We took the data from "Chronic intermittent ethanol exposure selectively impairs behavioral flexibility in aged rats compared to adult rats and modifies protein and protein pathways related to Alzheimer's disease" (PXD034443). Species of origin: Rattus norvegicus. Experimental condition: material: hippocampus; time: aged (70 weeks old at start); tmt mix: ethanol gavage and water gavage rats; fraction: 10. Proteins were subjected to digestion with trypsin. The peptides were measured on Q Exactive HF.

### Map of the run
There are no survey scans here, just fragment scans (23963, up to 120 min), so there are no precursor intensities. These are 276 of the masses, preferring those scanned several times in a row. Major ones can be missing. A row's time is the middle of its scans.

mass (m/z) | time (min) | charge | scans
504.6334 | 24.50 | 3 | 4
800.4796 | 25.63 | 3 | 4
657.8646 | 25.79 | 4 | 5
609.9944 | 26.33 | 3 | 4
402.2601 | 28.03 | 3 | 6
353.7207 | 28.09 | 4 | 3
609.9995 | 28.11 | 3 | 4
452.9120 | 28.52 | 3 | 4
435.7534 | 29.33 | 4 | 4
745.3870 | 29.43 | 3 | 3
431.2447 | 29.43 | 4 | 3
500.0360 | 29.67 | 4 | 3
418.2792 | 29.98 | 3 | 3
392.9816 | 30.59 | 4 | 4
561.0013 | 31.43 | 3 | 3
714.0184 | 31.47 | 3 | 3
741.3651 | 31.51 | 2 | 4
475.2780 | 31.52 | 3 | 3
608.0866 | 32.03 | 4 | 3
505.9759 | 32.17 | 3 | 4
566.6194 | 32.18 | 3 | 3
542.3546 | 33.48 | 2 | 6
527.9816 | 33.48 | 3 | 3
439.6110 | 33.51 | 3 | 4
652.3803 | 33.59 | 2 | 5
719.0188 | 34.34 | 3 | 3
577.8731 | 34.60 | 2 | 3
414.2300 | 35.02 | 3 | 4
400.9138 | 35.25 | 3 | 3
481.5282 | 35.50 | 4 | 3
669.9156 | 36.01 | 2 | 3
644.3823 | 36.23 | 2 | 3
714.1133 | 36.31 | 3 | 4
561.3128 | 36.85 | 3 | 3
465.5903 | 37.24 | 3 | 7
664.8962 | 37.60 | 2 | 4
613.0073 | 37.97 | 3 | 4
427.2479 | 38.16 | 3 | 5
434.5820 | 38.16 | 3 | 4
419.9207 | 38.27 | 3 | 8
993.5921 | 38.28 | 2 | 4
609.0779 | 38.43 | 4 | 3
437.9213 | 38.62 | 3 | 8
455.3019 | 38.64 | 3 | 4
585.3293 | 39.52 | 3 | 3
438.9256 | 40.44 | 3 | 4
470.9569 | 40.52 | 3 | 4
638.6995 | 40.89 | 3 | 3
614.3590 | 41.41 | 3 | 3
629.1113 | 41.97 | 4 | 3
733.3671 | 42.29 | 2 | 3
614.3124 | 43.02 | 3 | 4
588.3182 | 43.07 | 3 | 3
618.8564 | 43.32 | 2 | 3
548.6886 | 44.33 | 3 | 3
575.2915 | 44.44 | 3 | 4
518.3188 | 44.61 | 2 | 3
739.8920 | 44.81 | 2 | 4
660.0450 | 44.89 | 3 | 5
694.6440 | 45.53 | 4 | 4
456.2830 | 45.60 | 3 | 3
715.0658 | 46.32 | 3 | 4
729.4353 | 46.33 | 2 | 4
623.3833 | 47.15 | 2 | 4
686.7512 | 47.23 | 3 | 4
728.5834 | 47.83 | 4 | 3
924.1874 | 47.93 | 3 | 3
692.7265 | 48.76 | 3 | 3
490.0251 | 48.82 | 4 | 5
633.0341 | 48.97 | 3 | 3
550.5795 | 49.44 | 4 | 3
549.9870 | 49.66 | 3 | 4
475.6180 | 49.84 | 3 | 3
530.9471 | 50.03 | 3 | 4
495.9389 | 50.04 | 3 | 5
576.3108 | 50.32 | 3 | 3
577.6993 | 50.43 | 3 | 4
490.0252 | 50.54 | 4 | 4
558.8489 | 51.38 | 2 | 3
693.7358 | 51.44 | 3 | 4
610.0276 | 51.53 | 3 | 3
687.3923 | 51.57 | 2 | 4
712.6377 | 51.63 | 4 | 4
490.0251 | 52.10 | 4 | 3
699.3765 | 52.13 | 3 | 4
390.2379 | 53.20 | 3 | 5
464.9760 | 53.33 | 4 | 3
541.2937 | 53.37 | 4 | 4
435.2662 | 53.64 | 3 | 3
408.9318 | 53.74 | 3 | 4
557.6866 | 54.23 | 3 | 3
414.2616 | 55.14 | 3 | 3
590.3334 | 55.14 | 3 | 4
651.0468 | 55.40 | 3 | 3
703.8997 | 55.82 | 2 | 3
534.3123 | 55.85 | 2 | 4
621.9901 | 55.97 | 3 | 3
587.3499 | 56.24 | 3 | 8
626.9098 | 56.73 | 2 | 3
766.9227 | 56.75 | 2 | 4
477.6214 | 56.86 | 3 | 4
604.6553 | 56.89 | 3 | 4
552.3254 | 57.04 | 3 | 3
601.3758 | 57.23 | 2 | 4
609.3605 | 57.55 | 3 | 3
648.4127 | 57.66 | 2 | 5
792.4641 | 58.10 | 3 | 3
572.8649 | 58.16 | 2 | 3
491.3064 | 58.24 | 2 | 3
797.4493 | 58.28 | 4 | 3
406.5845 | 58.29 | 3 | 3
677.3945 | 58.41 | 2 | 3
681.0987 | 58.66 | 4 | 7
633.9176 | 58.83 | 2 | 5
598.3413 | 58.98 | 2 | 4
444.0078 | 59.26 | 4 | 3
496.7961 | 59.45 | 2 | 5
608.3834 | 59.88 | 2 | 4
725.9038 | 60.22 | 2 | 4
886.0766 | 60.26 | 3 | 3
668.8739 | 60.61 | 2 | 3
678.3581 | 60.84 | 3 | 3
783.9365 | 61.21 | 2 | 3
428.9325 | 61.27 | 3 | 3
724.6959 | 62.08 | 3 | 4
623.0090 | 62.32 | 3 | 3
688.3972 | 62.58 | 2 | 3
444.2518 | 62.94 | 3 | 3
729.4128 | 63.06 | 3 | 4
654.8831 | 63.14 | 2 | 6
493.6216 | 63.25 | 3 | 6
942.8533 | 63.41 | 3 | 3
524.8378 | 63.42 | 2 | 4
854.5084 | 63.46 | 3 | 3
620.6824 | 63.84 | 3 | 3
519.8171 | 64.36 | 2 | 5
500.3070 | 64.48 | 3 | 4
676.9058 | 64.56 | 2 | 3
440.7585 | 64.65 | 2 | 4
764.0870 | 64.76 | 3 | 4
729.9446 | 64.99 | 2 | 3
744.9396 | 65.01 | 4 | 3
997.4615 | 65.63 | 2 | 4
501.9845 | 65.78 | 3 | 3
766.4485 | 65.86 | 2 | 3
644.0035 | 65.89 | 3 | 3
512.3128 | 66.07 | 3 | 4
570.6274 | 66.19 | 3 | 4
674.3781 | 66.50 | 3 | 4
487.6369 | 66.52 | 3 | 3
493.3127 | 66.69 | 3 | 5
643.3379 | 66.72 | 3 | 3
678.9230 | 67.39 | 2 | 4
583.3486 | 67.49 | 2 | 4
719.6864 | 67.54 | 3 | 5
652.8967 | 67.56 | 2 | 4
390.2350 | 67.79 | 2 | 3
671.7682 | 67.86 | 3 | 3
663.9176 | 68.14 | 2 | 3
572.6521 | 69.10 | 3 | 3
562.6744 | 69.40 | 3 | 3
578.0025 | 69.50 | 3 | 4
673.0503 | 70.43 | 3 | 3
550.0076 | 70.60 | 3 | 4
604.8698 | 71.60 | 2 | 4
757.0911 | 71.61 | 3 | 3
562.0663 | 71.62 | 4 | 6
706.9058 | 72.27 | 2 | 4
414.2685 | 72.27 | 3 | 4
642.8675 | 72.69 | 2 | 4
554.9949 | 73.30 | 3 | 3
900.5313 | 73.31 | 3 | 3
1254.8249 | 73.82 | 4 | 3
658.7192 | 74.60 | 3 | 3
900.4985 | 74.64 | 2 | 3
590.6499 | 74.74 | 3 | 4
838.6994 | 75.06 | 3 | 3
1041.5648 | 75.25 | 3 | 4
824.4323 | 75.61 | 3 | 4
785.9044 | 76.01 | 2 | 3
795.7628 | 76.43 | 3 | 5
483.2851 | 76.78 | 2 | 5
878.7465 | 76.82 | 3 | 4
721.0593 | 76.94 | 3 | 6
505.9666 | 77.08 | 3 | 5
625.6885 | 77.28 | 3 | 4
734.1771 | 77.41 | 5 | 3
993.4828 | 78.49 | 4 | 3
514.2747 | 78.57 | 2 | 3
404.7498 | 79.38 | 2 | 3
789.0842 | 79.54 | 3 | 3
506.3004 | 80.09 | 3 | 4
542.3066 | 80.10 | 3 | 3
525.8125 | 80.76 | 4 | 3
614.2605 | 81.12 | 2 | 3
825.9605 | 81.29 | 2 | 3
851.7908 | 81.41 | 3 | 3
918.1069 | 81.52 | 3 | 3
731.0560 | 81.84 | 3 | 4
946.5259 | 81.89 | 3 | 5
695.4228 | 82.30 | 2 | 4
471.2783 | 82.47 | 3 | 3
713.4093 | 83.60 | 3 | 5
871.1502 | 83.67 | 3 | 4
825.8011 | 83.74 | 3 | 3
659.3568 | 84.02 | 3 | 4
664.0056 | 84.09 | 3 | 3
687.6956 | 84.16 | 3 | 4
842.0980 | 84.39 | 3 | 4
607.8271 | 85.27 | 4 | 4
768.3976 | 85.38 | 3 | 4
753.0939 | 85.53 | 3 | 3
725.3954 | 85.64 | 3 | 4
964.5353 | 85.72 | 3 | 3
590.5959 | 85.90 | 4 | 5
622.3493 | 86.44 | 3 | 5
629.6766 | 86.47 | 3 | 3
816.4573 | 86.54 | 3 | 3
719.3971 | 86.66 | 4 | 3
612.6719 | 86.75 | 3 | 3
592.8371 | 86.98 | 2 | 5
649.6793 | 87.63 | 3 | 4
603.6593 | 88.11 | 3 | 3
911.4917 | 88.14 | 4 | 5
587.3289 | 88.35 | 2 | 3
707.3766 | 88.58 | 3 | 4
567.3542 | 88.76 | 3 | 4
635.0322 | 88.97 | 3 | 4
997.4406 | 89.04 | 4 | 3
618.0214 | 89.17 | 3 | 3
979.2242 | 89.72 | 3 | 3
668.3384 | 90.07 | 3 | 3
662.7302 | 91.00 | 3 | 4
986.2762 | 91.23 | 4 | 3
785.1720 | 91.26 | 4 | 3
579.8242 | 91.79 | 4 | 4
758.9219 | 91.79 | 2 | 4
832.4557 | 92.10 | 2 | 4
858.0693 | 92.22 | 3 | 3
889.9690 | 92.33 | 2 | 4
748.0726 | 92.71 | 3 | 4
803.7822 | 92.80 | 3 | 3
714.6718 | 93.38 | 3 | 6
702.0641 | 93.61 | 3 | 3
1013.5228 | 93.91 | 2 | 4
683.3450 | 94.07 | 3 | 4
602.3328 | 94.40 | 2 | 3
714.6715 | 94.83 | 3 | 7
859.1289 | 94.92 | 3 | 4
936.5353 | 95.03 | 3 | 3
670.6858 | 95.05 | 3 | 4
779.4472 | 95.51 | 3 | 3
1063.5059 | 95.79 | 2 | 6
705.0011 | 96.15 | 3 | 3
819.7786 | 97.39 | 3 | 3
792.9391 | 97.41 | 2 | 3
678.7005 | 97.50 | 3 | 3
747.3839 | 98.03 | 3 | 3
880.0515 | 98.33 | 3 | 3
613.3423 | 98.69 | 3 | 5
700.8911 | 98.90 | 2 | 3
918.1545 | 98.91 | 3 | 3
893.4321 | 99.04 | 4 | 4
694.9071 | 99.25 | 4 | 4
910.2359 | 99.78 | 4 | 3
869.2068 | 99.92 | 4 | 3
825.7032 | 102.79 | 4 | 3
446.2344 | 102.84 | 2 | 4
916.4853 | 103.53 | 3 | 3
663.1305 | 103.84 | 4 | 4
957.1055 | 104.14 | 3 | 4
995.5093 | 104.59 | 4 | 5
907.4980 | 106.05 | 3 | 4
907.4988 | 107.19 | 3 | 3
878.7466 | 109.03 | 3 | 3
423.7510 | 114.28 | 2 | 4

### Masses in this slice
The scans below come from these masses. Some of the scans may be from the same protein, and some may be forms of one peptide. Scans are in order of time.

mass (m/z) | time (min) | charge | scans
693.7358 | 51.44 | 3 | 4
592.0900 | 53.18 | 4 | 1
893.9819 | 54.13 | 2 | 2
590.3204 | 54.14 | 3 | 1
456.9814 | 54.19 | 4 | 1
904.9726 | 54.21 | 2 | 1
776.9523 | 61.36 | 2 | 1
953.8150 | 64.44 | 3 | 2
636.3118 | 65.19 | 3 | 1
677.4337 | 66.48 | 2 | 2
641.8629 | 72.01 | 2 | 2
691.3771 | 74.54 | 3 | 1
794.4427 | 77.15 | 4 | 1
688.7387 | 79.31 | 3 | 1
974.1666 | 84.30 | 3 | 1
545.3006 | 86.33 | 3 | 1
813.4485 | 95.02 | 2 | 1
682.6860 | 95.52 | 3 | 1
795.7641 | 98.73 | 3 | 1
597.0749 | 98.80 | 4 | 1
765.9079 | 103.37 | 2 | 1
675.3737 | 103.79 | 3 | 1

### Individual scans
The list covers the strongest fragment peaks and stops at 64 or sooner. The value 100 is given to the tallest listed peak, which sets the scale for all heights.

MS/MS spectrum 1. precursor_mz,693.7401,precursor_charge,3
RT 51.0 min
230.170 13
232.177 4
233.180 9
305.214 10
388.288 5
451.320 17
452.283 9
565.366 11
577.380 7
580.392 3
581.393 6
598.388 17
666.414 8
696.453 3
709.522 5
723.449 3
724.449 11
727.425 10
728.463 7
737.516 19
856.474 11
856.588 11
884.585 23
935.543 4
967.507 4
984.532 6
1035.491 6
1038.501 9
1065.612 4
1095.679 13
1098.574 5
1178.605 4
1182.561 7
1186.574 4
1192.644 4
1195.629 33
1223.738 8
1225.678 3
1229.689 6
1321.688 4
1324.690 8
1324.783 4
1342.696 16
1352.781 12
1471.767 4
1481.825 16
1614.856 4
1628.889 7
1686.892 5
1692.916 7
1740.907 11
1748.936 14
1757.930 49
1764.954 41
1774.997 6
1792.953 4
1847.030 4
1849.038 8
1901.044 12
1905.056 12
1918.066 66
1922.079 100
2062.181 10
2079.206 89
Best hit: [+304.2071]-K[+304.2071]FPNQEEFK[+304.2071]
Certainty: very high, 99%
From: 2-methoxy-6-polyprenyl-1,4-benzoquinol methylase, mitochondrial (Coq5, Q4G064)
Labelled peaks:
451.32	y1+
598.39	y2+
727.43	y3+
856.47	y4+
984.53	y5+
1098.57	y6+
1195.63	y7+
1342.70	y8+
737.52	b1+
884.59	b2+
1095.68	b4+
1223.74	b5+
1352.78	b6+
1481.83	b7+
1628.89	b8+
967.51	y5-NH3+
1178.61	y7-NH3+
1324.69	y8-H2O+
709.52	a1+
856.59	a2+
1324.78	a6+
2079.21	parent+
305.21	tag ion

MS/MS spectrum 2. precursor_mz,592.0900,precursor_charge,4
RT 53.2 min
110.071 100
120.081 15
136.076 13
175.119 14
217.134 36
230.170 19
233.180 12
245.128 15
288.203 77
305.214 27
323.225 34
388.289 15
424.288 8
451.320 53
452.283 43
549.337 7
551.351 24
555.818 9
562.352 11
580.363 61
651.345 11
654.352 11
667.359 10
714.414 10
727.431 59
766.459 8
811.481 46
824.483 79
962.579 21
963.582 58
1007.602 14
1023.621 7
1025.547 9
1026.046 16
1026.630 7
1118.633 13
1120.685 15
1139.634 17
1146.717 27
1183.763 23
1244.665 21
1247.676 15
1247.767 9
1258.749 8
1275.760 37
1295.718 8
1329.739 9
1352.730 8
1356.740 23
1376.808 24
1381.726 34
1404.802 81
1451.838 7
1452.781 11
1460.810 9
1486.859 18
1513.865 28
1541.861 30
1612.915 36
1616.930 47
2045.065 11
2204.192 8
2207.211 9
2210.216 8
Best hit: [+304.2071]-FVYK[+304.2071]EEHPFEK[+304.2071]
Certainty: very high, 99%
From: Gamma-aminobutyric acid receptor-associated protein (Gabarap, P60517)
Labelled peaks:
451.32	y1+
580.36	y2+
727.43	y3+
824.48	y4+
452.28	b1+
551.35	b2+
714.41	b3+
1146.72	b4+
1275.76	b5+
1404.80	b6+
1541.86	b7+
562.35	y2-H2O+
424.29	a1+
1247.77	a5+
1376.81	a6+
1513.87	a7+
217.13	int(PF-CO)
245.13	int(PF)
110.07	immonium H
120.08	immonium F
136.08	immonium Y
305.21	tag ion

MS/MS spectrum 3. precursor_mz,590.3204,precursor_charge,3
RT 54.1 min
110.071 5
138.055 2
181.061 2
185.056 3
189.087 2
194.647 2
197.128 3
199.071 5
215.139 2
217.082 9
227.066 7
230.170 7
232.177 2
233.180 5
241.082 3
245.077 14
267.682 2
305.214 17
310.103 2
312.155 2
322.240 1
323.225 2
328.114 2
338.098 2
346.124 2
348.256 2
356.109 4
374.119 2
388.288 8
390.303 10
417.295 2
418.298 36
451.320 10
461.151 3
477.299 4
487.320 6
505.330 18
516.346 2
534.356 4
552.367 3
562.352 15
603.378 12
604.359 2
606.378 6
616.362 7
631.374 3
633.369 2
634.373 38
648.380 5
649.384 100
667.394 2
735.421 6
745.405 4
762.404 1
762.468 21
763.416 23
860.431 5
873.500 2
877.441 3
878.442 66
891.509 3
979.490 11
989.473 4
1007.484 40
Best hit: no peptide assigned

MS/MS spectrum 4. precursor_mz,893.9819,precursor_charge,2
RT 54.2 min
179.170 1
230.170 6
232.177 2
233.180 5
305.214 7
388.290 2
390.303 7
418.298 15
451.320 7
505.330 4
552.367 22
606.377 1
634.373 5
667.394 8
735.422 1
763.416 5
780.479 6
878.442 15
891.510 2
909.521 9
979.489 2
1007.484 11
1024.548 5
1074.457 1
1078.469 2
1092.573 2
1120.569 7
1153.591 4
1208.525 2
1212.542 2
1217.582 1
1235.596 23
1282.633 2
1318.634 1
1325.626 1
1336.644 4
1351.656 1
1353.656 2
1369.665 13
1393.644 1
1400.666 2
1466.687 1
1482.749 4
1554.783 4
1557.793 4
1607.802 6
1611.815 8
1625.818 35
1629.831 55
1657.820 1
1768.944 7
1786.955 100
Best hit: [+304.2071]-ISEEDELDTK[+304.2071]
Certainty: very high, 99%
From: Astrocytic phosphoprotein PEA-15 (Pea15, Q5U318)
Labelled peaks:
451.32	y1+
552.37	y2+
667.39	y3+
780.48	y4+
909.52	y5+
1024.55	y6+
1153.59	y7+
1282.63	y8+
1369.67	y9+
418.30	b1+
505.33	b2+
634.37	b3+
763.42	b4+
878.44	b5+
1007.48	b6+
1120.57	b7+
1235.60	b8+
1336.64	b9+
891.51	y5-H2O+
1351.66	y9-H2O+
1217.58	b8-H2O+
1318.63	b9-H2O+
390.30	a1+
606.38	a3+
735.42	a4+
979.49	a6+
1092.57	a7+
1786.96	parent+
305.21	tag ion

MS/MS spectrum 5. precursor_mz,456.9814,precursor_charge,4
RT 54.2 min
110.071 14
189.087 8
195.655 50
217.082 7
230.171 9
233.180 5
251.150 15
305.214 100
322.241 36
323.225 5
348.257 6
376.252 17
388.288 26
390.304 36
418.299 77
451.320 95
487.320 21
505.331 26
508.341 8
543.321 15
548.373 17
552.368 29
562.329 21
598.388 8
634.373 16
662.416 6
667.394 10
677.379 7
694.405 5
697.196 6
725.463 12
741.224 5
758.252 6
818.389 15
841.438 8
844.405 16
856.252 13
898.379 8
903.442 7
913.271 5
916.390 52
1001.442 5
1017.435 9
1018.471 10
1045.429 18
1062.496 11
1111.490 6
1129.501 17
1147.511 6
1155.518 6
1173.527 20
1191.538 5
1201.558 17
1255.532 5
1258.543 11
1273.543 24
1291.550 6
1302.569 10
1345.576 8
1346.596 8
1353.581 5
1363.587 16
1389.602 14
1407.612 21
Compared with scan 4, this peptide measures about 37.95 Da heavier. The peaks in common include that scan's b1+, b2+, b3+, y1+, y2+ and y3+. Shifted by that mass: that scan's b5+ to 916.39, b6+ to 1045.43, b8+ to 1273.54, y6+ to 1062.50, y7+ to 1191.54.
Best hit: [+304.2071]-ISEEDELDTK[+304.2071] plus a calcium ion in place of two protons (+37.947 Da), site not determined
Certainty: high, 90%
From: Astrocytic phosphoprotein PEA-15 (Pea15, Q5U318)
Labelled peaks:
451.32	y1+
552.37	y2+
667.39	y3+
1062.50	y6+
1191.54	y7+
1407.61	y9+
418.30	b1+
505.33	b2+
634.37	b3+
916.39	b5+
1045.43	b6+
1273.54	b8+
1173.53	y7-H2O+
1302.57	y8-H2O+
1389.60	y9-H2O+
487.32	b2-H2O+
898.38	b5-H2O+
1255.53	b8-H2O+
390.30	a1+
1017.44	a6+
189.09	int(SE-CO)
217.08	int(SE)
305.21	tag ion

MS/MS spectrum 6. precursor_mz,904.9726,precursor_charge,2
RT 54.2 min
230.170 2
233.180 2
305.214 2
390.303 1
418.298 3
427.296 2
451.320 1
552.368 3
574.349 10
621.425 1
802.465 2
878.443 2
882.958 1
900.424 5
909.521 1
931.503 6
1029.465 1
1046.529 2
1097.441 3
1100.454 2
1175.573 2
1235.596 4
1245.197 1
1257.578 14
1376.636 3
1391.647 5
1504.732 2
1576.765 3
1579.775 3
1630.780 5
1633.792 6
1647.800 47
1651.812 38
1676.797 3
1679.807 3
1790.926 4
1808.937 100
Best hit: [+304.2071]-ISEEDELDTK[+304.2071] plus a sodium ion in place of a proton (+21.982 Da), site not determined
Certainty: low, 40%
Alternatives: none of these - low, 60%
From: Astrocytic phosphoprotein PEA-15 (Pea15, Q5U318), if the peptide is right
Labelled peaks:
451.32	y1+
552.37	y2+
931.50	y5+
1046.53	y6+
1175.57	y7+
1391.65	y9+
418.30	b1+
878.44	b5+
1029.47	b6+
1257.58	b8+
390.30	a1+
1808.94	parent+
305.21	tag ion

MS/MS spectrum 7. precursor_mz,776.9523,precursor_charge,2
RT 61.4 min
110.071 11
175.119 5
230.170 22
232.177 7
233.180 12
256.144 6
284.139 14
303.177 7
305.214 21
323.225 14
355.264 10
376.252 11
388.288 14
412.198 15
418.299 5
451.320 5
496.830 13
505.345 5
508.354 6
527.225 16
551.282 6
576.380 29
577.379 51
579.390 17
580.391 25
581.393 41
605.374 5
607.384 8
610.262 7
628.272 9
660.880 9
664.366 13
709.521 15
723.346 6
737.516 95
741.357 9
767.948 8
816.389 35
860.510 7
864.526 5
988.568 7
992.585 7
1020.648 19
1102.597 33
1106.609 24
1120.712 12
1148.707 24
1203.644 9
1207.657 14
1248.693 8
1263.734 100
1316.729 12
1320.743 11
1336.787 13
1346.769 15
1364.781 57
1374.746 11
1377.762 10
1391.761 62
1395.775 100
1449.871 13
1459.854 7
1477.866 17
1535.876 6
Best hit: [+304.2071]-K[+304.2071]PWQDTLG
Certainty: very high, 98%
From: OXA1L, mitochondrial inner membrane protein (Oxa1l, D3ZRH1)
Labelled peaks:
816.39	y7+
737.52	b1+
1020.65	b3+
1148.71	b4+
1263.73	b5+
1364.78	b6+
1477.87	b7+
1346.77	b6-H2O+
1459.85	b7-H2O+
709.52	a1+
1120.71	a4+
1336.79	a6+
1449.87	a7+
767.95	parent-H2O++
412.20	int(PWQ)
527.23	int(PWQD)
628.27	int(PWQDT)
741.36	int(PWQDTL)
305.21	tag ion

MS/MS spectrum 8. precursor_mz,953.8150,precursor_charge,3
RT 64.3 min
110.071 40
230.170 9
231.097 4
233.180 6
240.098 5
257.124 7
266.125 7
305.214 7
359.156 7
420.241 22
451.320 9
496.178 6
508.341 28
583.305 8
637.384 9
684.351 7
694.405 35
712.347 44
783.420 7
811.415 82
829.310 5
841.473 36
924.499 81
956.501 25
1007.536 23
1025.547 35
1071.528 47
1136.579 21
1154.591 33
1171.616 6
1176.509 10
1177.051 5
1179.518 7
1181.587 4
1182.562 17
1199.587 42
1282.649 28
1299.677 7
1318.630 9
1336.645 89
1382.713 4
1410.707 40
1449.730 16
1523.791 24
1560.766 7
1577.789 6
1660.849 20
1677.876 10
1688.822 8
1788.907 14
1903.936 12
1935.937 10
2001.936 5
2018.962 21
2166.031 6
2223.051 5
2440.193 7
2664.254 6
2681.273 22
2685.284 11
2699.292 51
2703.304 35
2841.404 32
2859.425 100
Best hit: [+304.2071]-DYEVITEQQIHQDDFGEGK[+304.2071]
Certainty: very high, 99%
From: Elongator complex protein 1 (Elp1, Q8VHU4)
Labelled peaks:
451.32	y1+
508.34	y2+
637.38	y3+
694.41	y4+
841.47	y5+
956.50	y6+
1071.53	y7+
1199.59	y8+
1336.65	y9+
1449.73	y10+
1577.79	y11+
1935.94	y14+
2440.19	y18+
420.24	b1+
583.31	b2+
712.35	b3+
811.42	b4+
924.50	b5+
1025.55	b6+
1154.59	b7+
1282.65	b8+
1410.71	b9+
1523.79	b10+
1660.85	b11+
1788.91	b12+
1903.94	b13+
2018.96	b14+
2166.03	b15+
2223.05	b16+
1182.56	y8-NH3+
1318.63	y9-H2O+
1560.77	y11-NH3+
1688.82	y12-NH3+
1007.54	b6-H2O+
1136.58	b7-H2O+
2001.94	b14-NH3+
684.35	a3+
783.42	a4+
1382.71	a9+
2859.43	parent+
231.10	int(TE)
257.12	int(QQ)
266.13	int(HQ)
359.16	int(TEQ)
496.18	int(HQDD)
110.07	immonium H
305.21	tag ion

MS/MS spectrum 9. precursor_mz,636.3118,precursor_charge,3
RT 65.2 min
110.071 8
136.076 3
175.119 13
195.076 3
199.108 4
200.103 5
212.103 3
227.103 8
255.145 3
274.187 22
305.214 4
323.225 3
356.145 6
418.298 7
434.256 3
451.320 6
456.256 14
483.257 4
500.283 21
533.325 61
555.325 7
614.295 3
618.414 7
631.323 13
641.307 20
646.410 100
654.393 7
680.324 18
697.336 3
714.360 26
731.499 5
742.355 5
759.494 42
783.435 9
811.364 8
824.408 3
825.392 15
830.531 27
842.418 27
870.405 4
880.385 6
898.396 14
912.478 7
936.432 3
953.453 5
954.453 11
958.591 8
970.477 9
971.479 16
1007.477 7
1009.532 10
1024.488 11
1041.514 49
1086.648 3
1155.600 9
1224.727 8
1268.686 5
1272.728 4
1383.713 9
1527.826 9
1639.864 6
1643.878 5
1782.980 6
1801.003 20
Best hit: [+304.2071]-EMDMSPEEVVPSPR
Certainty: very high, 99%
From: E3 ubiquitin-protein ligase TRIM32 (Trim32, Q66H79)
Labelled peaks:
175.12	y1+
456.26	y4+
555.33	y5+
654.39	y6+
783.44	y7+
912.48	y8+
1009.53	y9+
434.26	b1+
680.32	b3+
811.36	b4+
898.40	b5+
255.15	y2-NH3+
880.39	b5-H2O+
870.41	a5+
305.21	tag ion

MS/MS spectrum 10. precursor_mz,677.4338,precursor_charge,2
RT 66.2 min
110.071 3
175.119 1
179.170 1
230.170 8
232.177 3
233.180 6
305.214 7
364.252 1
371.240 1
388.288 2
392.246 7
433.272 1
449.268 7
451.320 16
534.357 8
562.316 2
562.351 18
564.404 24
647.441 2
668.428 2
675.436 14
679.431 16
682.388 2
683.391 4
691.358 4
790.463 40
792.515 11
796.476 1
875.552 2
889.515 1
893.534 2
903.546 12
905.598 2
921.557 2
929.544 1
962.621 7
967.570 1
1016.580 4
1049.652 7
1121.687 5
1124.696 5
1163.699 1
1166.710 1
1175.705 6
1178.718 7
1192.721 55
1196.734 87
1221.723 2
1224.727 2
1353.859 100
Best hit: [+304.2071]-SGIIDLK[+304.2071]
Certainty: high, 90%
Alternatives: [+304.2071]-SGLLDIK[+304.2071] - very low, 10%
I/L variants: identical fragment masses.
From: Cysteine desulfurase (Nfs1, Q99P39)
Labelled peaks, assuming the first:
451.32	y1+
564.40	y2+
679.43	y3+
792.52	y4+
905.60	y5+
962.62	y6+
392.25	b1+
449.27	b2+
562.35	b3+
675.44	b4+
790.46	b5+
903.55	b6+
364.25	a1+
534.36	a3+
647.44	a4+
875.55	a6+
668.43	parent-H2O++
1353.86	parent+
305.21	tag ion

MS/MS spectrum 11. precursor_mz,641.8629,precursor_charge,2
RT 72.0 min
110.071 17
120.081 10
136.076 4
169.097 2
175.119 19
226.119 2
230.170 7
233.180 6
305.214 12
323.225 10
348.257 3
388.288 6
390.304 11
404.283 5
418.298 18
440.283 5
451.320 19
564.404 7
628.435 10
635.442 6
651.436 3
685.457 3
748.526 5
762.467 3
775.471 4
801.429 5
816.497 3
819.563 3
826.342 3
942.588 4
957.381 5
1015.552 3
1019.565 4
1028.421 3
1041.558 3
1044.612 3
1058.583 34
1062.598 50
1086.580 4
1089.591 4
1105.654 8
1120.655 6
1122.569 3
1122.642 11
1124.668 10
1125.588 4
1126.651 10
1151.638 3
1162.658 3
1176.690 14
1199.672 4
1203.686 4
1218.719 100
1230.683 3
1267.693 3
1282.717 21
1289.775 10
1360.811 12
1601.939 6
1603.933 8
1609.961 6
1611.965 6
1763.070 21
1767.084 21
Best hit: [+304.2071]-IMIAM[+15.9949]LDR
Certainty: low, 55%
Alternatives: [+304.2071]-IM[+15.9949]IAMLDR - very low, 35%
The fragments leave the site open.
From: Grancalcin (Gca, D3ZYI0)
Labelled peaks, assuming the first:
175.12	y1+
418.30	b1+
801.43	y7-CH4SO+
816.50	b5-CH4SO+
1044.61	b7-CH4SO+
390.30	a1+
1282.72	parent+
305.21	tag ion

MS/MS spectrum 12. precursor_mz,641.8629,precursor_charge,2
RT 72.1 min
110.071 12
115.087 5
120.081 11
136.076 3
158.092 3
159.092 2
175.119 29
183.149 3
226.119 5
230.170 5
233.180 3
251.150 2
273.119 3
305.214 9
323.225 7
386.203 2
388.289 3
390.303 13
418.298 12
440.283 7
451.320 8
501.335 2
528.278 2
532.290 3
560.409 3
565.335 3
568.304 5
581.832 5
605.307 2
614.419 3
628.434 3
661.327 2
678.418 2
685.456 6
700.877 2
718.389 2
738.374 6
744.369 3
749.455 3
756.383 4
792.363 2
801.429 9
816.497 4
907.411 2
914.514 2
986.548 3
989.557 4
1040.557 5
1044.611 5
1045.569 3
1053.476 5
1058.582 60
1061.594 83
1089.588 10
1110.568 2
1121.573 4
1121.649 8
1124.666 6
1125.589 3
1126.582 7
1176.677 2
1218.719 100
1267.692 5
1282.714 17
Best hit: [+304.2071]-IM[+15.9949]IAMLDR
Certainty: high, 90%
From: Grancalcin (Gca, D3ZYI0)
Labelled peaks:
175.12	y1+
605.31	y5+
718.39	y6+
418.30	b1+
565.34	b2+
678.42	b3+
749.46	b4+
158.09	y1-NH3+
273.12	y2-NH3+
386.20	y3-NH3+
801.43	y7-CH4SO+
501.34	b2-CH4SO+
614.42	b3-CH4SO+
685.46	b4-CH4SO+
816.50	b5-CH4SO+
1044.61	b7-CH4SO+
390.30	a1+
1282.71	parent+
305.21	tag ion

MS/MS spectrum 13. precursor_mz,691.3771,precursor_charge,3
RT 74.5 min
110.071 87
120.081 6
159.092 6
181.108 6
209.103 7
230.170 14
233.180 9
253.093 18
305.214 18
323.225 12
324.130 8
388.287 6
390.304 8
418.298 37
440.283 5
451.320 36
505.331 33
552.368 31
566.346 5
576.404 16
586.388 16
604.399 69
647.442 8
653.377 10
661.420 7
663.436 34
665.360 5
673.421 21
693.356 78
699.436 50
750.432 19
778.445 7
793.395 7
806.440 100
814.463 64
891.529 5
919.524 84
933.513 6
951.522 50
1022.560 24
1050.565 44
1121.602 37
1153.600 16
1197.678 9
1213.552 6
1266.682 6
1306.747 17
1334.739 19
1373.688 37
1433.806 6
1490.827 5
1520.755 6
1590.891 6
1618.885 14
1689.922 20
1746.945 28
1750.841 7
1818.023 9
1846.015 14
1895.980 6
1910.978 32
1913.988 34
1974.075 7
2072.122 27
Best hit: [+304.2071]-MQELLMAHDFTK[+304.2071]
Certainty: very high, 99%
From: EH domain-containing protein 2 (Ehd2, Q4V8H8)
Labelled peaks:
451.32	y1+
552.37	y2+
699.44	y3+
814.46	y4+
951.52	y5+
1022.56	y6+
1153.60	y7+
1266.68	y8+
693.36	b3+
806.44	b4+
919.52	b5+
1050.57	b6+
1121.60	b7+
1373.69	b9+
1520.76	b10+
933.51	y5-H2O+
665.36	a3+
778.45	a4+
891.53	a5+
2072.12	parent+
181.11	int(AH-CO)
209.10	int(AH)
253.09	int(HD)
324.13	int(AHD)
110.07	immonium H
120.08	immonium F
305.21	tag ion

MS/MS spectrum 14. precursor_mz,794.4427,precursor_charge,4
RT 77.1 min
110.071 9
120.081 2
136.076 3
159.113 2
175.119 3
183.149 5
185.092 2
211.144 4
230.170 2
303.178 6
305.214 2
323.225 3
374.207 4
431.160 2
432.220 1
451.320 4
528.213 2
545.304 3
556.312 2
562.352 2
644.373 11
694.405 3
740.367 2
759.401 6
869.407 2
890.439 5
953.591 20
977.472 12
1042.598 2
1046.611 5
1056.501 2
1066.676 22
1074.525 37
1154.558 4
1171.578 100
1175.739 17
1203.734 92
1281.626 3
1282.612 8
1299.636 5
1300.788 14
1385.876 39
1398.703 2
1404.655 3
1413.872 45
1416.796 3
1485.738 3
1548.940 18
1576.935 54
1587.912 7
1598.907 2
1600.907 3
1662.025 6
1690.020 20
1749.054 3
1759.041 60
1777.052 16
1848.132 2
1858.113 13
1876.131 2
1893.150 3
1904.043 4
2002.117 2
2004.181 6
Best hit: [+304.2071]-K[+304.2071]TDLHPIYISVQPPSMDVLEQR
Certainty: very high, 99%
From: Guanylate kinase (Guk1, A6HEY0)
Labelled peaks:
175.12	y1+
303.18	y2+
432.22	y3+
545.30	y4+
644.37	y5+
759.40	y6+
890.44	y7+
977.47	y8+
1074.53	y9+
1171.58	y10+
1299.64	y11+
1398.70	y12+
1485.74	y13+
953.59	b3+
1066.68	b4+
1203.73	b5+
1300.79	b6+
1413.87	b7+
1576.94	b8+
1690.02	b9+
1777.05	b10+
1876.13	b11+
2004.18	b12+
1154.56	y10-NH3+
1281.63	y11-H2O+
1282.61	y11-NH3+
1759.04	b10-H2O+
1858.11	b11-H2O+
1042.60	b13-NH3++
1175.74	a5+
1385.88	a7+
1548.94	a8+
1662.03	a9+
1749.05	a10+
1848.13	a11+
183.15	int(PI-CO)
185.09	int(PS)
211.14	int(PI)
374.21	int(PIY)
431.16	int(PSMD)
528.21	int(PPSMD)
110.07	immonium H
136.08	immonium Y
305.21	tag ion

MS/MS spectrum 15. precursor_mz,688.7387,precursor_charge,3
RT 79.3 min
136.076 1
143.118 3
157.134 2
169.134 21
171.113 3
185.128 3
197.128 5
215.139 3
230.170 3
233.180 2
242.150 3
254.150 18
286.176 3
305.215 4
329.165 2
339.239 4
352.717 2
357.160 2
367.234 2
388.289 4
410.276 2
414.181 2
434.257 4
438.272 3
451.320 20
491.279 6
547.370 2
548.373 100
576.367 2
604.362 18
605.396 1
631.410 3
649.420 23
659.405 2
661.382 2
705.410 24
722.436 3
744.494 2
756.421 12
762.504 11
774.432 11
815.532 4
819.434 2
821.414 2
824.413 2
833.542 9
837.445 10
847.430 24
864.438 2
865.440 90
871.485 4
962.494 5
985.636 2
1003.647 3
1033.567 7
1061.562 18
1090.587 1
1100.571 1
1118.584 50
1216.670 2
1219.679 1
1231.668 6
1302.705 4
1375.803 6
Best hit: [+304.2071]-EGLTC[+57.0215]PVGIALTPK[+304.2071]
Certainty: very high, 99%
From: E3 ubiquitin-protein ligase TRIM32 (Trim32, Q66H79)
Labelled peaks:
451.32	y1+
548.37	y2+
649.42	y3+
762.50	y4+
833.54	y5+
1003.65	y7+
434.26	b1+
491.28	b2+
604.36	b3+
705.41	b4+
865.44	b5+
962.49	b6+
1061.56	b7+
1118.58	b8+
1231.67	b9+
1302.71	b10+
631.41	y3-H2O+
744.49	y4-H2O+
815.53	y5-H2O+
985.64	y7-H2O+
847.43	b5-H2O+
1100.57	b8-H2O+
576.37	a3+
837.45	a5+
1033.57	a7+
1090.59	a8+
143.12	int(GL-CO)
157.13	int(IA-CO)
169.13	int(PV-CO)
171.11	int(GL)
185.13	int(IA)
197.13	int(PV)
215.14	int(LT)
242.15	int(GIA)
254.15	int(PVG)
286.18	int(ALT)
357.16	int(C[+57.0215]PV)
367.23	int(PVGI)
414.18	int(C[+57.0215]PVG)
438.27	int(PVGIA)
305.22	tag ion

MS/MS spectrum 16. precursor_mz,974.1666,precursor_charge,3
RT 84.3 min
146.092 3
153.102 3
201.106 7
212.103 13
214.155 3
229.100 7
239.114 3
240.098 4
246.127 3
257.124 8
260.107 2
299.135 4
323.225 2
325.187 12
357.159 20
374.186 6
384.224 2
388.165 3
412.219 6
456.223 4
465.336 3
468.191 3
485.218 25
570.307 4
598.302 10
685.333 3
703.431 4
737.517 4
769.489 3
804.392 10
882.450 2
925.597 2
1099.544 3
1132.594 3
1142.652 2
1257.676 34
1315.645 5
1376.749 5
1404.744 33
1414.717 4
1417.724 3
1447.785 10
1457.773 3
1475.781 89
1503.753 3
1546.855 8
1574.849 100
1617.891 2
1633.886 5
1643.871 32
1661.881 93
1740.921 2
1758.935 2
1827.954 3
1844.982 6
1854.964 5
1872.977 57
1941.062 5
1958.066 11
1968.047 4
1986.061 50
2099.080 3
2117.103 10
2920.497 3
Best hit: [+304.2071]-K[+304.2071]STGC[+57.0215]DFAVSPNLMPMQQIST
Certainty: very high, 99%
From: Succinyl-CoA:3-ketoacid coenzyme A transferase 1, mitochondrial (Oxct1, B2GV06)
Labelled peaks:
804.39	y7+
737.52	b1+
925.60	b3+
1142.65	b5+
1257.68	b6+
1404.74	b7+
1475.78	b8+
1574.85	b9+
1661.88	b10+
1758.94	b11+
1872.98	b12+
1986.06	b13+
2117.10	b14+
1457.77	b8-H2O+
1643.87	b10-H2O+
1740.92	b11-H2O+
1854.96	b12-H2O+
1968.05	b13-H2O+
2099.08	b14-H2O+
1376.75	a7+
1447.79	a8+
1546.86	a9+
1633.89	a10+
1844.98	a12+
1958.07	a13+
2920.50	parent+
201.11	int(MP-CO)
212.10	int(PN)
229.10	int(MP)
257.12	int(QQ)
260.11	int(MQ)
299.14	int(SPN)
325.19	int(PNL)
357.16	int(PMQ)
388.17	int(MQQ)
412.22	int(SPNL)
485.22	int(PMQQ)
598.30	int(PMQQI)
685.33	int(PMQQIS)

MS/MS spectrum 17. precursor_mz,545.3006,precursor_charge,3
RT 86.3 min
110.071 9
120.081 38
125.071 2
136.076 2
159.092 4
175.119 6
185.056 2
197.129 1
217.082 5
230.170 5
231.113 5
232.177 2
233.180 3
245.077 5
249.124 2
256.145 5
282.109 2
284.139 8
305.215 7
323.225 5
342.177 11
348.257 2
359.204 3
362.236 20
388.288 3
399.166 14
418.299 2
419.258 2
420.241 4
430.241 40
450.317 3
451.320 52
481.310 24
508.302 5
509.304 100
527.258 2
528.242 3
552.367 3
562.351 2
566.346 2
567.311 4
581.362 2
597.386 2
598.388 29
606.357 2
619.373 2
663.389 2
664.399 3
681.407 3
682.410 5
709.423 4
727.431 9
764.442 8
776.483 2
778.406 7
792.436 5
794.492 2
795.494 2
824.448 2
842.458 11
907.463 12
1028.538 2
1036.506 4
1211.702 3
Best hit: [+304.2071]-GFPWDEFK[+304.2071]
Certainty: very high, 99%
From: FAS-associated factor 1 (Faf1, Q924K2)
Labelled peaks:
451.32	y1+
598.39	y2+
727.43	y3+
842.46	y4+
1028.54	y5+
362.24	b1+
509.30	b2+
606.36	b3+
792.44	b4+
907.46	b5+
1036.51	b6+
581.36	y2-NH3+
709.42	y3-H2O+
824.45	y4-H2O+
481.31	a2+
764.44	a4+
217.08	int(DE-CO)
245.08	int(DE)
256.15	int(PW-CO)
284.14	int(PW)
399.17	int(PWD)
120.08	immonium F
159.09	immonium W
305.22	tag ion

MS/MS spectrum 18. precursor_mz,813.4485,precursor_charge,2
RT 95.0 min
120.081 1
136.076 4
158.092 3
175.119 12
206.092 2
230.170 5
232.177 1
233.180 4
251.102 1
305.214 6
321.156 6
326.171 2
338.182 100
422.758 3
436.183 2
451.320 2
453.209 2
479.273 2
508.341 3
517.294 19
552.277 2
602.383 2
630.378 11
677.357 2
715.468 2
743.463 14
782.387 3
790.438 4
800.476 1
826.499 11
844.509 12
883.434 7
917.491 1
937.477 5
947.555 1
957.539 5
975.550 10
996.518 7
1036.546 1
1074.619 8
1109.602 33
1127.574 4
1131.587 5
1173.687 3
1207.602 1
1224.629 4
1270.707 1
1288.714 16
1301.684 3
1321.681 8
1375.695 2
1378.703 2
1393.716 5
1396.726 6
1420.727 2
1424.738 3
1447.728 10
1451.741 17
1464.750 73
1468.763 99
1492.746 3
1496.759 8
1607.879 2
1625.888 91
Best hit: [+304.2071]-PDLLTMVVDYR
Certainty: very high, 99%
From: Astrocytic phosphoprotein PEA-15 (Pea15, Q5U318)
Labelled peaks:
175.12	y1+
338.18	y2+
453.21	y3+
552.28	y4+
782.39	y6+
883.43	y7+
996.52	y8+
1109.60	y9+
1224.63	y10+
517.29	b2+
630.38	b3+
743.46	b4+
844.51	b5+
975.55	b6+
1074.62	b7+
1173.69	b8+
1288.71	b9+
158.09	y1-NH3+
321.16	y2-NH3+
436.18	y3-NH3+
1207.60	y10-NH3+
826.50	b5-H2O+
957.54	b6-H2O+
1270.71	b9-H2O+
602.38	a3+
715.47	a4+
947.56	a6+
1625.89	parent+
136.08	immonium Y
305.21	tag ion

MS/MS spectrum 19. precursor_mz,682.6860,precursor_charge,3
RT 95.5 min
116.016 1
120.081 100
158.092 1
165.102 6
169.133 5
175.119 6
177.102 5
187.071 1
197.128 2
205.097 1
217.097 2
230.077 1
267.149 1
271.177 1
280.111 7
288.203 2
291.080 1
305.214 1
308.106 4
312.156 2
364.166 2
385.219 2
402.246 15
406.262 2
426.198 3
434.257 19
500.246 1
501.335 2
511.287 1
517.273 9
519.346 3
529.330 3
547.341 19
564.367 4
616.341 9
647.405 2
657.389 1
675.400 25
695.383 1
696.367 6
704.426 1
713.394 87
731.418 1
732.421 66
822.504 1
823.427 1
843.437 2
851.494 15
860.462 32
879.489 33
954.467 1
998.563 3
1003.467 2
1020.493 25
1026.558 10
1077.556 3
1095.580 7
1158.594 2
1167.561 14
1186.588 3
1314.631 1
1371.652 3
Best hit: [+304.2071]-EIQGFFC[+57.0215]FPVDNLR
Certainty: very high, 99%
From: Phosphoribosyl pyrophosphate synthase-associated protein 1 (Prpsap1, Q63468)
Labelled peaks:
175.12	y1+
288.20	y2+
402.25	y3+
517.27	y4+
616.34	y5+
713.39	y6+
860.46	y7+
1020.49	y8+
1167.56	y9+
1314.63	y10+
1371.65	y11+
434.26	b1+
547.34	b2+
675.40	b3+
732.42	b4+
879.49	b5+
1026.56	b6+
1186.59	b7+
158.09	y1-NH3+
271.18	y2-NH3+
385.22	y3-NH3+
500.25	y4-NH3+
695.38	y6-H2O+
696.37	y6-NH3+
843.44	y7-NH3+
1003.47	y8-NH3+
529.33	b2-H2O+
657.39	b3-H2O+
406.26	a1+
519.35	a2+
647.41	a3+
704.43	a4+
851.49	a5+
998.56	a6+
1158.59	a7+
169.13	int(PV-CO)
177.10	int(GF-CO)
197.13	int(PV)
205.10	int(GF)
230.08	int(DN)
280.11	int(FC[+57.0215]-CO)
308.11	int(FC[+57.0215])
312.16	int(PVD)
426.20	int(PVDN)
120.08	immonium F
305.21	tag ion

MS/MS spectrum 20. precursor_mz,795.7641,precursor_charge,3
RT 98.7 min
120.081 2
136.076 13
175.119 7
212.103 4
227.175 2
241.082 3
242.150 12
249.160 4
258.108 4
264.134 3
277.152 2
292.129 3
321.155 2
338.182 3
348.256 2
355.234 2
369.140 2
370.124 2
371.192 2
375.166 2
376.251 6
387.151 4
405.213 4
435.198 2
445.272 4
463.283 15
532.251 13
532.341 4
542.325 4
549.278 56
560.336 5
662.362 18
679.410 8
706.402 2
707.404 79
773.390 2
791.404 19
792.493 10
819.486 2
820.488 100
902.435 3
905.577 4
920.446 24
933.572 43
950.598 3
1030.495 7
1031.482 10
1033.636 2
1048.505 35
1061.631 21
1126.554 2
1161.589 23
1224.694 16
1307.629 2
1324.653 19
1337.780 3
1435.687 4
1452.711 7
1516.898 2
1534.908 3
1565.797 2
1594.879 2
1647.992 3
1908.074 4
Best hit: [+304.2071]-ASPFLLQYIQEEIPNYR
Certainty: very high, 99%
From: Phosphoribosyl pyrophosphate synthase-associated protein 1 (Prpsap1, Q63468)
Labelled peaks:
175.12	y1+
338.18	y2+
549.28	y4+
662.36	y5+
791.40	y6+
920.45	y7+
1048.51	y8+
1161.59	y9+
1324.65	y10+
1452.71	y11+
1565.80	y12+
376.25	b1+
463.28	b2+
560.34	b3+
707.40	b4+
820.49	b5+
933.57	b6+
1061.63	b7+
1224.69	b8+
1337.78	b9+
1594.88	b11+
321.16	y2-NH3+
435.20	y3-NH3+
532.25	y4-NH3+
773.39	y6-H2O+
902.44	y7-H2O+
1030.50	y8-H2O+
1031.48	y8-NH3+
1307.63	y10-NH3+
1435.69	y11-NH3+
445.27	b2-H2O+
542.33	b3-H2O+
348.26	a1+
532.34	a3+
679.41	a4+
792.49	a5+
905.58	a6+
1033.64	a7+
212.10	int(PN)
227.18	int(LL)
242.15	int(LQ)
249.16	int(YI-CO)
258.11	int(QE)
264.13	int(QY-CO)
277.15	int(YI)
292.13	int(QY)
355.23	int(LLQ)
369.14	int(QEE-H2O)
371.19	int(IQE)
375.17	int(PNY)
387.15	int(QEE)
405.21	int(LQY)
120.08	immonium F
136.08	immonium Y

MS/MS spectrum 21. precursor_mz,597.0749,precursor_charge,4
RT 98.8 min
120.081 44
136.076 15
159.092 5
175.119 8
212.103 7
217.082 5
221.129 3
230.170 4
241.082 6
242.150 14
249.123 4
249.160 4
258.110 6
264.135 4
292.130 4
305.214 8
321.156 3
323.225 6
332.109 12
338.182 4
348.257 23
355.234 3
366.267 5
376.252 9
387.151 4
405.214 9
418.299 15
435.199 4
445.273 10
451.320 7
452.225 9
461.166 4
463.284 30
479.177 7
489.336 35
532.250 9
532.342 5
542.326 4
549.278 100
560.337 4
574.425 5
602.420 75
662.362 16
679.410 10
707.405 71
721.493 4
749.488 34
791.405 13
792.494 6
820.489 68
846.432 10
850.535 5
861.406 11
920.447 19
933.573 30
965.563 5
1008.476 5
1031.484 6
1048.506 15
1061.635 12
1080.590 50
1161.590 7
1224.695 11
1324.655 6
The same neutral mass as scan 20, in a different charge state and at about the same time. Recurring here: that scan's y2+, y4+, y5+, y6+, y7+, y8+, y9+ and y10+.
Best hit: [+304.2071]-ASPFLLQYIQEEIPNYR
Certainty: very high, 99%
From: Phosphoribosyl pyrophosphate synthase-associated protein 1 (Prpsap1, Q63468)
Labelled peaks:
175.12	y1+
338.18	y2+
452.23	y3+
549.28	y4+
662.36	y5+
791.41	y6+
920.45	y7+
1048.51	y8+
1161.59	y9+
1324.66	y10+
376.25	b1+
463.28	b2+
560.34	b3+
707.41	b4+
820.49	b5+
933.57	b6+
1061.64	b7+
1224.70	b8+
321.16	y2-NH3+
435.20	y3-NH3+
532.25	y4-NH3+
1031.48	y8-NH3+
445.27	b2-H2O+
542.33	b3-H2O+
348.26	a1+
532.34	a3+
679.41	a4+
792.49	a5+
212.10	int(PN)
242.15	int(LQ)
258.11	int(QE)
264.14	int(QY-CO)
292.13	int(QY)
355.23	int(LLQ)
387.15	int(QEE)
405.21	int(LQY)
120.08	immonium F
136.08	immonium Y
305.21	tag ion

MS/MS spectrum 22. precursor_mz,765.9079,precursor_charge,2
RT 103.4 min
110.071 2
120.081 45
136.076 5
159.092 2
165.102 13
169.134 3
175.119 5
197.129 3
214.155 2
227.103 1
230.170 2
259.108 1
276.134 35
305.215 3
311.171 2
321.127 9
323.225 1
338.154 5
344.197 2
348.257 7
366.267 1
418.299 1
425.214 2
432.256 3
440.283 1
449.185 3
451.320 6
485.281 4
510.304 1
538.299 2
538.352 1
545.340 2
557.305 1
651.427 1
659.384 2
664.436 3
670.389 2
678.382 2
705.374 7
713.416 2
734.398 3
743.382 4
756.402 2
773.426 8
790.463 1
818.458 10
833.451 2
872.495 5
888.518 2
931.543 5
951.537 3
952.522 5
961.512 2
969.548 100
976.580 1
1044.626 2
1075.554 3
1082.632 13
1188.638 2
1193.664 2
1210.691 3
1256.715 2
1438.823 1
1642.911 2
Best hit: [+42.0106]-MFQLPVNNLGSLR
Certainty: very high, 99%
From: Activity-dependent neuroprotector homeobox protein (Adnp, Q9JKL8)
Labelled peaks:
175.12	y1+
432.26	y4+
545.34	y5+
659.38	y6+
773.43	y7+
872.50	y8+
969.55	y9+
485.28	y9++
1082.63	y10+
1210.69	y11+
321.13	b2+
449.19	b3+
756.40	y7-NH3+
951.54	y9-H2O+
952.52	y9-NH3+
1193.66	y11-NH3+
169.13	int(PV-CO)
197.13	int(PV)
276.13	int(FQ)
311.17	int(PVN)
425.21	int(PVNN)
538.30	int(PVNNL)
120.08	immonium F

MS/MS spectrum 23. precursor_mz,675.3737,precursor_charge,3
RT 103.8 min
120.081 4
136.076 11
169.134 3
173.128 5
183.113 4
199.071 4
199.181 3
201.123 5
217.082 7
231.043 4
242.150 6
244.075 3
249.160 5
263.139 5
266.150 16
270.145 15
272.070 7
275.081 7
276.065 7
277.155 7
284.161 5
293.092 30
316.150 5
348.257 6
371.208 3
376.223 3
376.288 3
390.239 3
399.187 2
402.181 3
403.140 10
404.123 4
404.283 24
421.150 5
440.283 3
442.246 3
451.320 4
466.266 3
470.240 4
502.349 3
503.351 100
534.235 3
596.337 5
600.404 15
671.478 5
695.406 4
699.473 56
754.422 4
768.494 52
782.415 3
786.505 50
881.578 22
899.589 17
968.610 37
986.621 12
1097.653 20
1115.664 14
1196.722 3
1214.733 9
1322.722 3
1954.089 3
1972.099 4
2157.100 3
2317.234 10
Best hit: [+304.2071]-VVPVSLSEVYLLQC[+57.0215]N
Certainty: very high, 99%
From: Protein TANC2 (Tanc2, F1LTE0)
Labelled peaks:
293.09	y2+
421.15	y3+
534.24	y4+
404.28	b1+
503.35	b2+
600.40	b3+
699.47	b4+
786.51	b5+
899.59	b6+
986.62	b7+
1115.66	b8+
1214.73	b9+
275.08	y2-H2O+
276.07	y2-NH3+
403.14	y3-H2O+
404.12	y3-NH3+
768.49	b5-H2O+
881.58	b6-H2O+
968.61	b7-H2O+
1097.65	b8-H2O+
1196.72	b9-H2O+
376.29	a1+
671.48	a4+
173.13	int(SL-CO)
183.11	int(SL-H2O)
199.07	int(SE-H2O)
201.12	int(SL)
217.08	int(SE)
242.15	int(LQ)
249.16	int(YL-CO)
263.14	int(VY)
266.15	int(PVS-H2O)
277.16	int(YL)
284.16	int(PVS)
316.15	int(SEV)
376.22	int(VYL)
390.24	int(YLL)
402.18	int(LQC[+57.0215])
136.08	immonium Y

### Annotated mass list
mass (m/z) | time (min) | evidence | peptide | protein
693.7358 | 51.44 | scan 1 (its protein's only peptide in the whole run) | [+304.2071]-K[+304.2071]FPNQEEFK[+304.2071] | Coq5 (rests on one peptide)
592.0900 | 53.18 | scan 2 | [+304.2071]-FVYK[+304.2071]EEHPFEK[+304.2071] | Gabarap
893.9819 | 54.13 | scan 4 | [+304.2071]-ISEEDELDTK[+304.2071] | Pea15
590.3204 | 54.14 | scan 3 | no label | -
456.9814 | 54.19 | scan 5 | [+304.2071]-ISEEDELDTK[+304.2071] + a calcium ion in place of two protons (+37.947 Da) (site open) | Pea15
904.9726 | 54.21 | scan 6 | [+304.2071]-ISEEDELDTK[+304.2071], carrying a sodium ion in place of a proton (+21.982 Da) at an undetermined site (only a guess) | Pea15, if the peptide is right
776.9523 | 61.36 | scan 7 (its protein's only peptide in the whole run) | [+304.2071]-K[+304.2071]PWQDTLG | Oxa1l (rests on one peptide)
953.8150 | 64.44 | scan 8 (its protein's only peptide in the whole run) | [+304.2071]-DYEVITEQQIHQDDFGEGK[+304.2071] | Elp1 (rests on one peptide)
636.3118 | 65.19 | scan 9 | [+304.2071]-EMDMSPEEVVPSPR | Trim32
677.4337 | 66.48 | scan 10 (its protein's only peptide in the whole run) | [+304.2071]-SGIIDLK[+304.2071] | Nfs1 (rests on one peptide)
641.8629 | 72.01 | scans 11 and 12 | [+304.2071]-IM[+15.9949]IAMLDR | Gca
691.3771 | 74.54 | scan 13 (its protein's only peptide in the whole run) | [+304.2071]-MQELLMAHDFTK[+304.2071] | Ehd2 (rests on one peptide)
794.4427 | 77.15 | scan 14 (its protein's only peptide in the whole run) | [+304.2071]-K[+304.2071]TDLHPIYISVQPPSMDVLEQR | Guk1 (rests on one peptide)
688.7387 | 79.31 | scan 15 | [+304.2071]-EGLTC[+57.0215]PVGIALTPK[+304.2071] | Trim32
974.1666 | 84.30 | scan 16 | [+304.2071]-K[+304.2071]STGC[+57.0215]DFAVSPNLMPMQQIST | Oxct1
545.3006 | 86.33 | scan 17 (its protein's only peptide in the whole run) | [+304.2071]-GFPWDEFK[+304.2071] | Faf1 (rests on one peptide)
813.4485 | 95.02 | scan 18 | [+304.2071]-PDLLTMVVDYR | Pea15
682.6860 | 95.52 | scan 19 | [+304.2071]-EIQGFFC[+57.0215]FPVDNLR | Prpsap1
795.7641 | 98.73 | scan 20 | [+304.2071]-ASPFLLQYIQEEIPNYR | Prpsap1
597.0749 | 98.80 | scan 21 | [+304.2071]-ASPFLLQYIQEEIPNYR | Prpsap1
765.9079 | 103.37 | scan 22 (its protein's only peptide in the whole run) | [+42.0106]-MFQLPVNNLGSLR | Adnp (rests on one peptide)
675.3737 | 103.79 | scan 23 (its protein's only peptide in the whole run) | [+304.2071]-VVPVSLSEVYLLQC[+57.0215]N | Tanc2 (rests on one peptide)

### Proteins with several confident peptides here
- Scans 4, 5 and 18: 2 peptides of Astrocytic phosphoprotein PEA-15 (Pea15, Q5U318). These scans cover residues 73-83 and 89-98 of its 130 residues. Scan 6 may belong here too.
- Scans 9 and 15: 2 peptides of E3 ubiquitin-protein ligase TRIM32 (Trim32, Q66H79). These scans cover residues 326-339 and 616-629 of its 655 residues.
- Scans 19, 20 and 21: 2 peptides of Phosphoribosyl pyrophosphate synthase-associated protein 1 (Prpsap1, Q63468). These scans cover residues 139-169 of its 356 residues.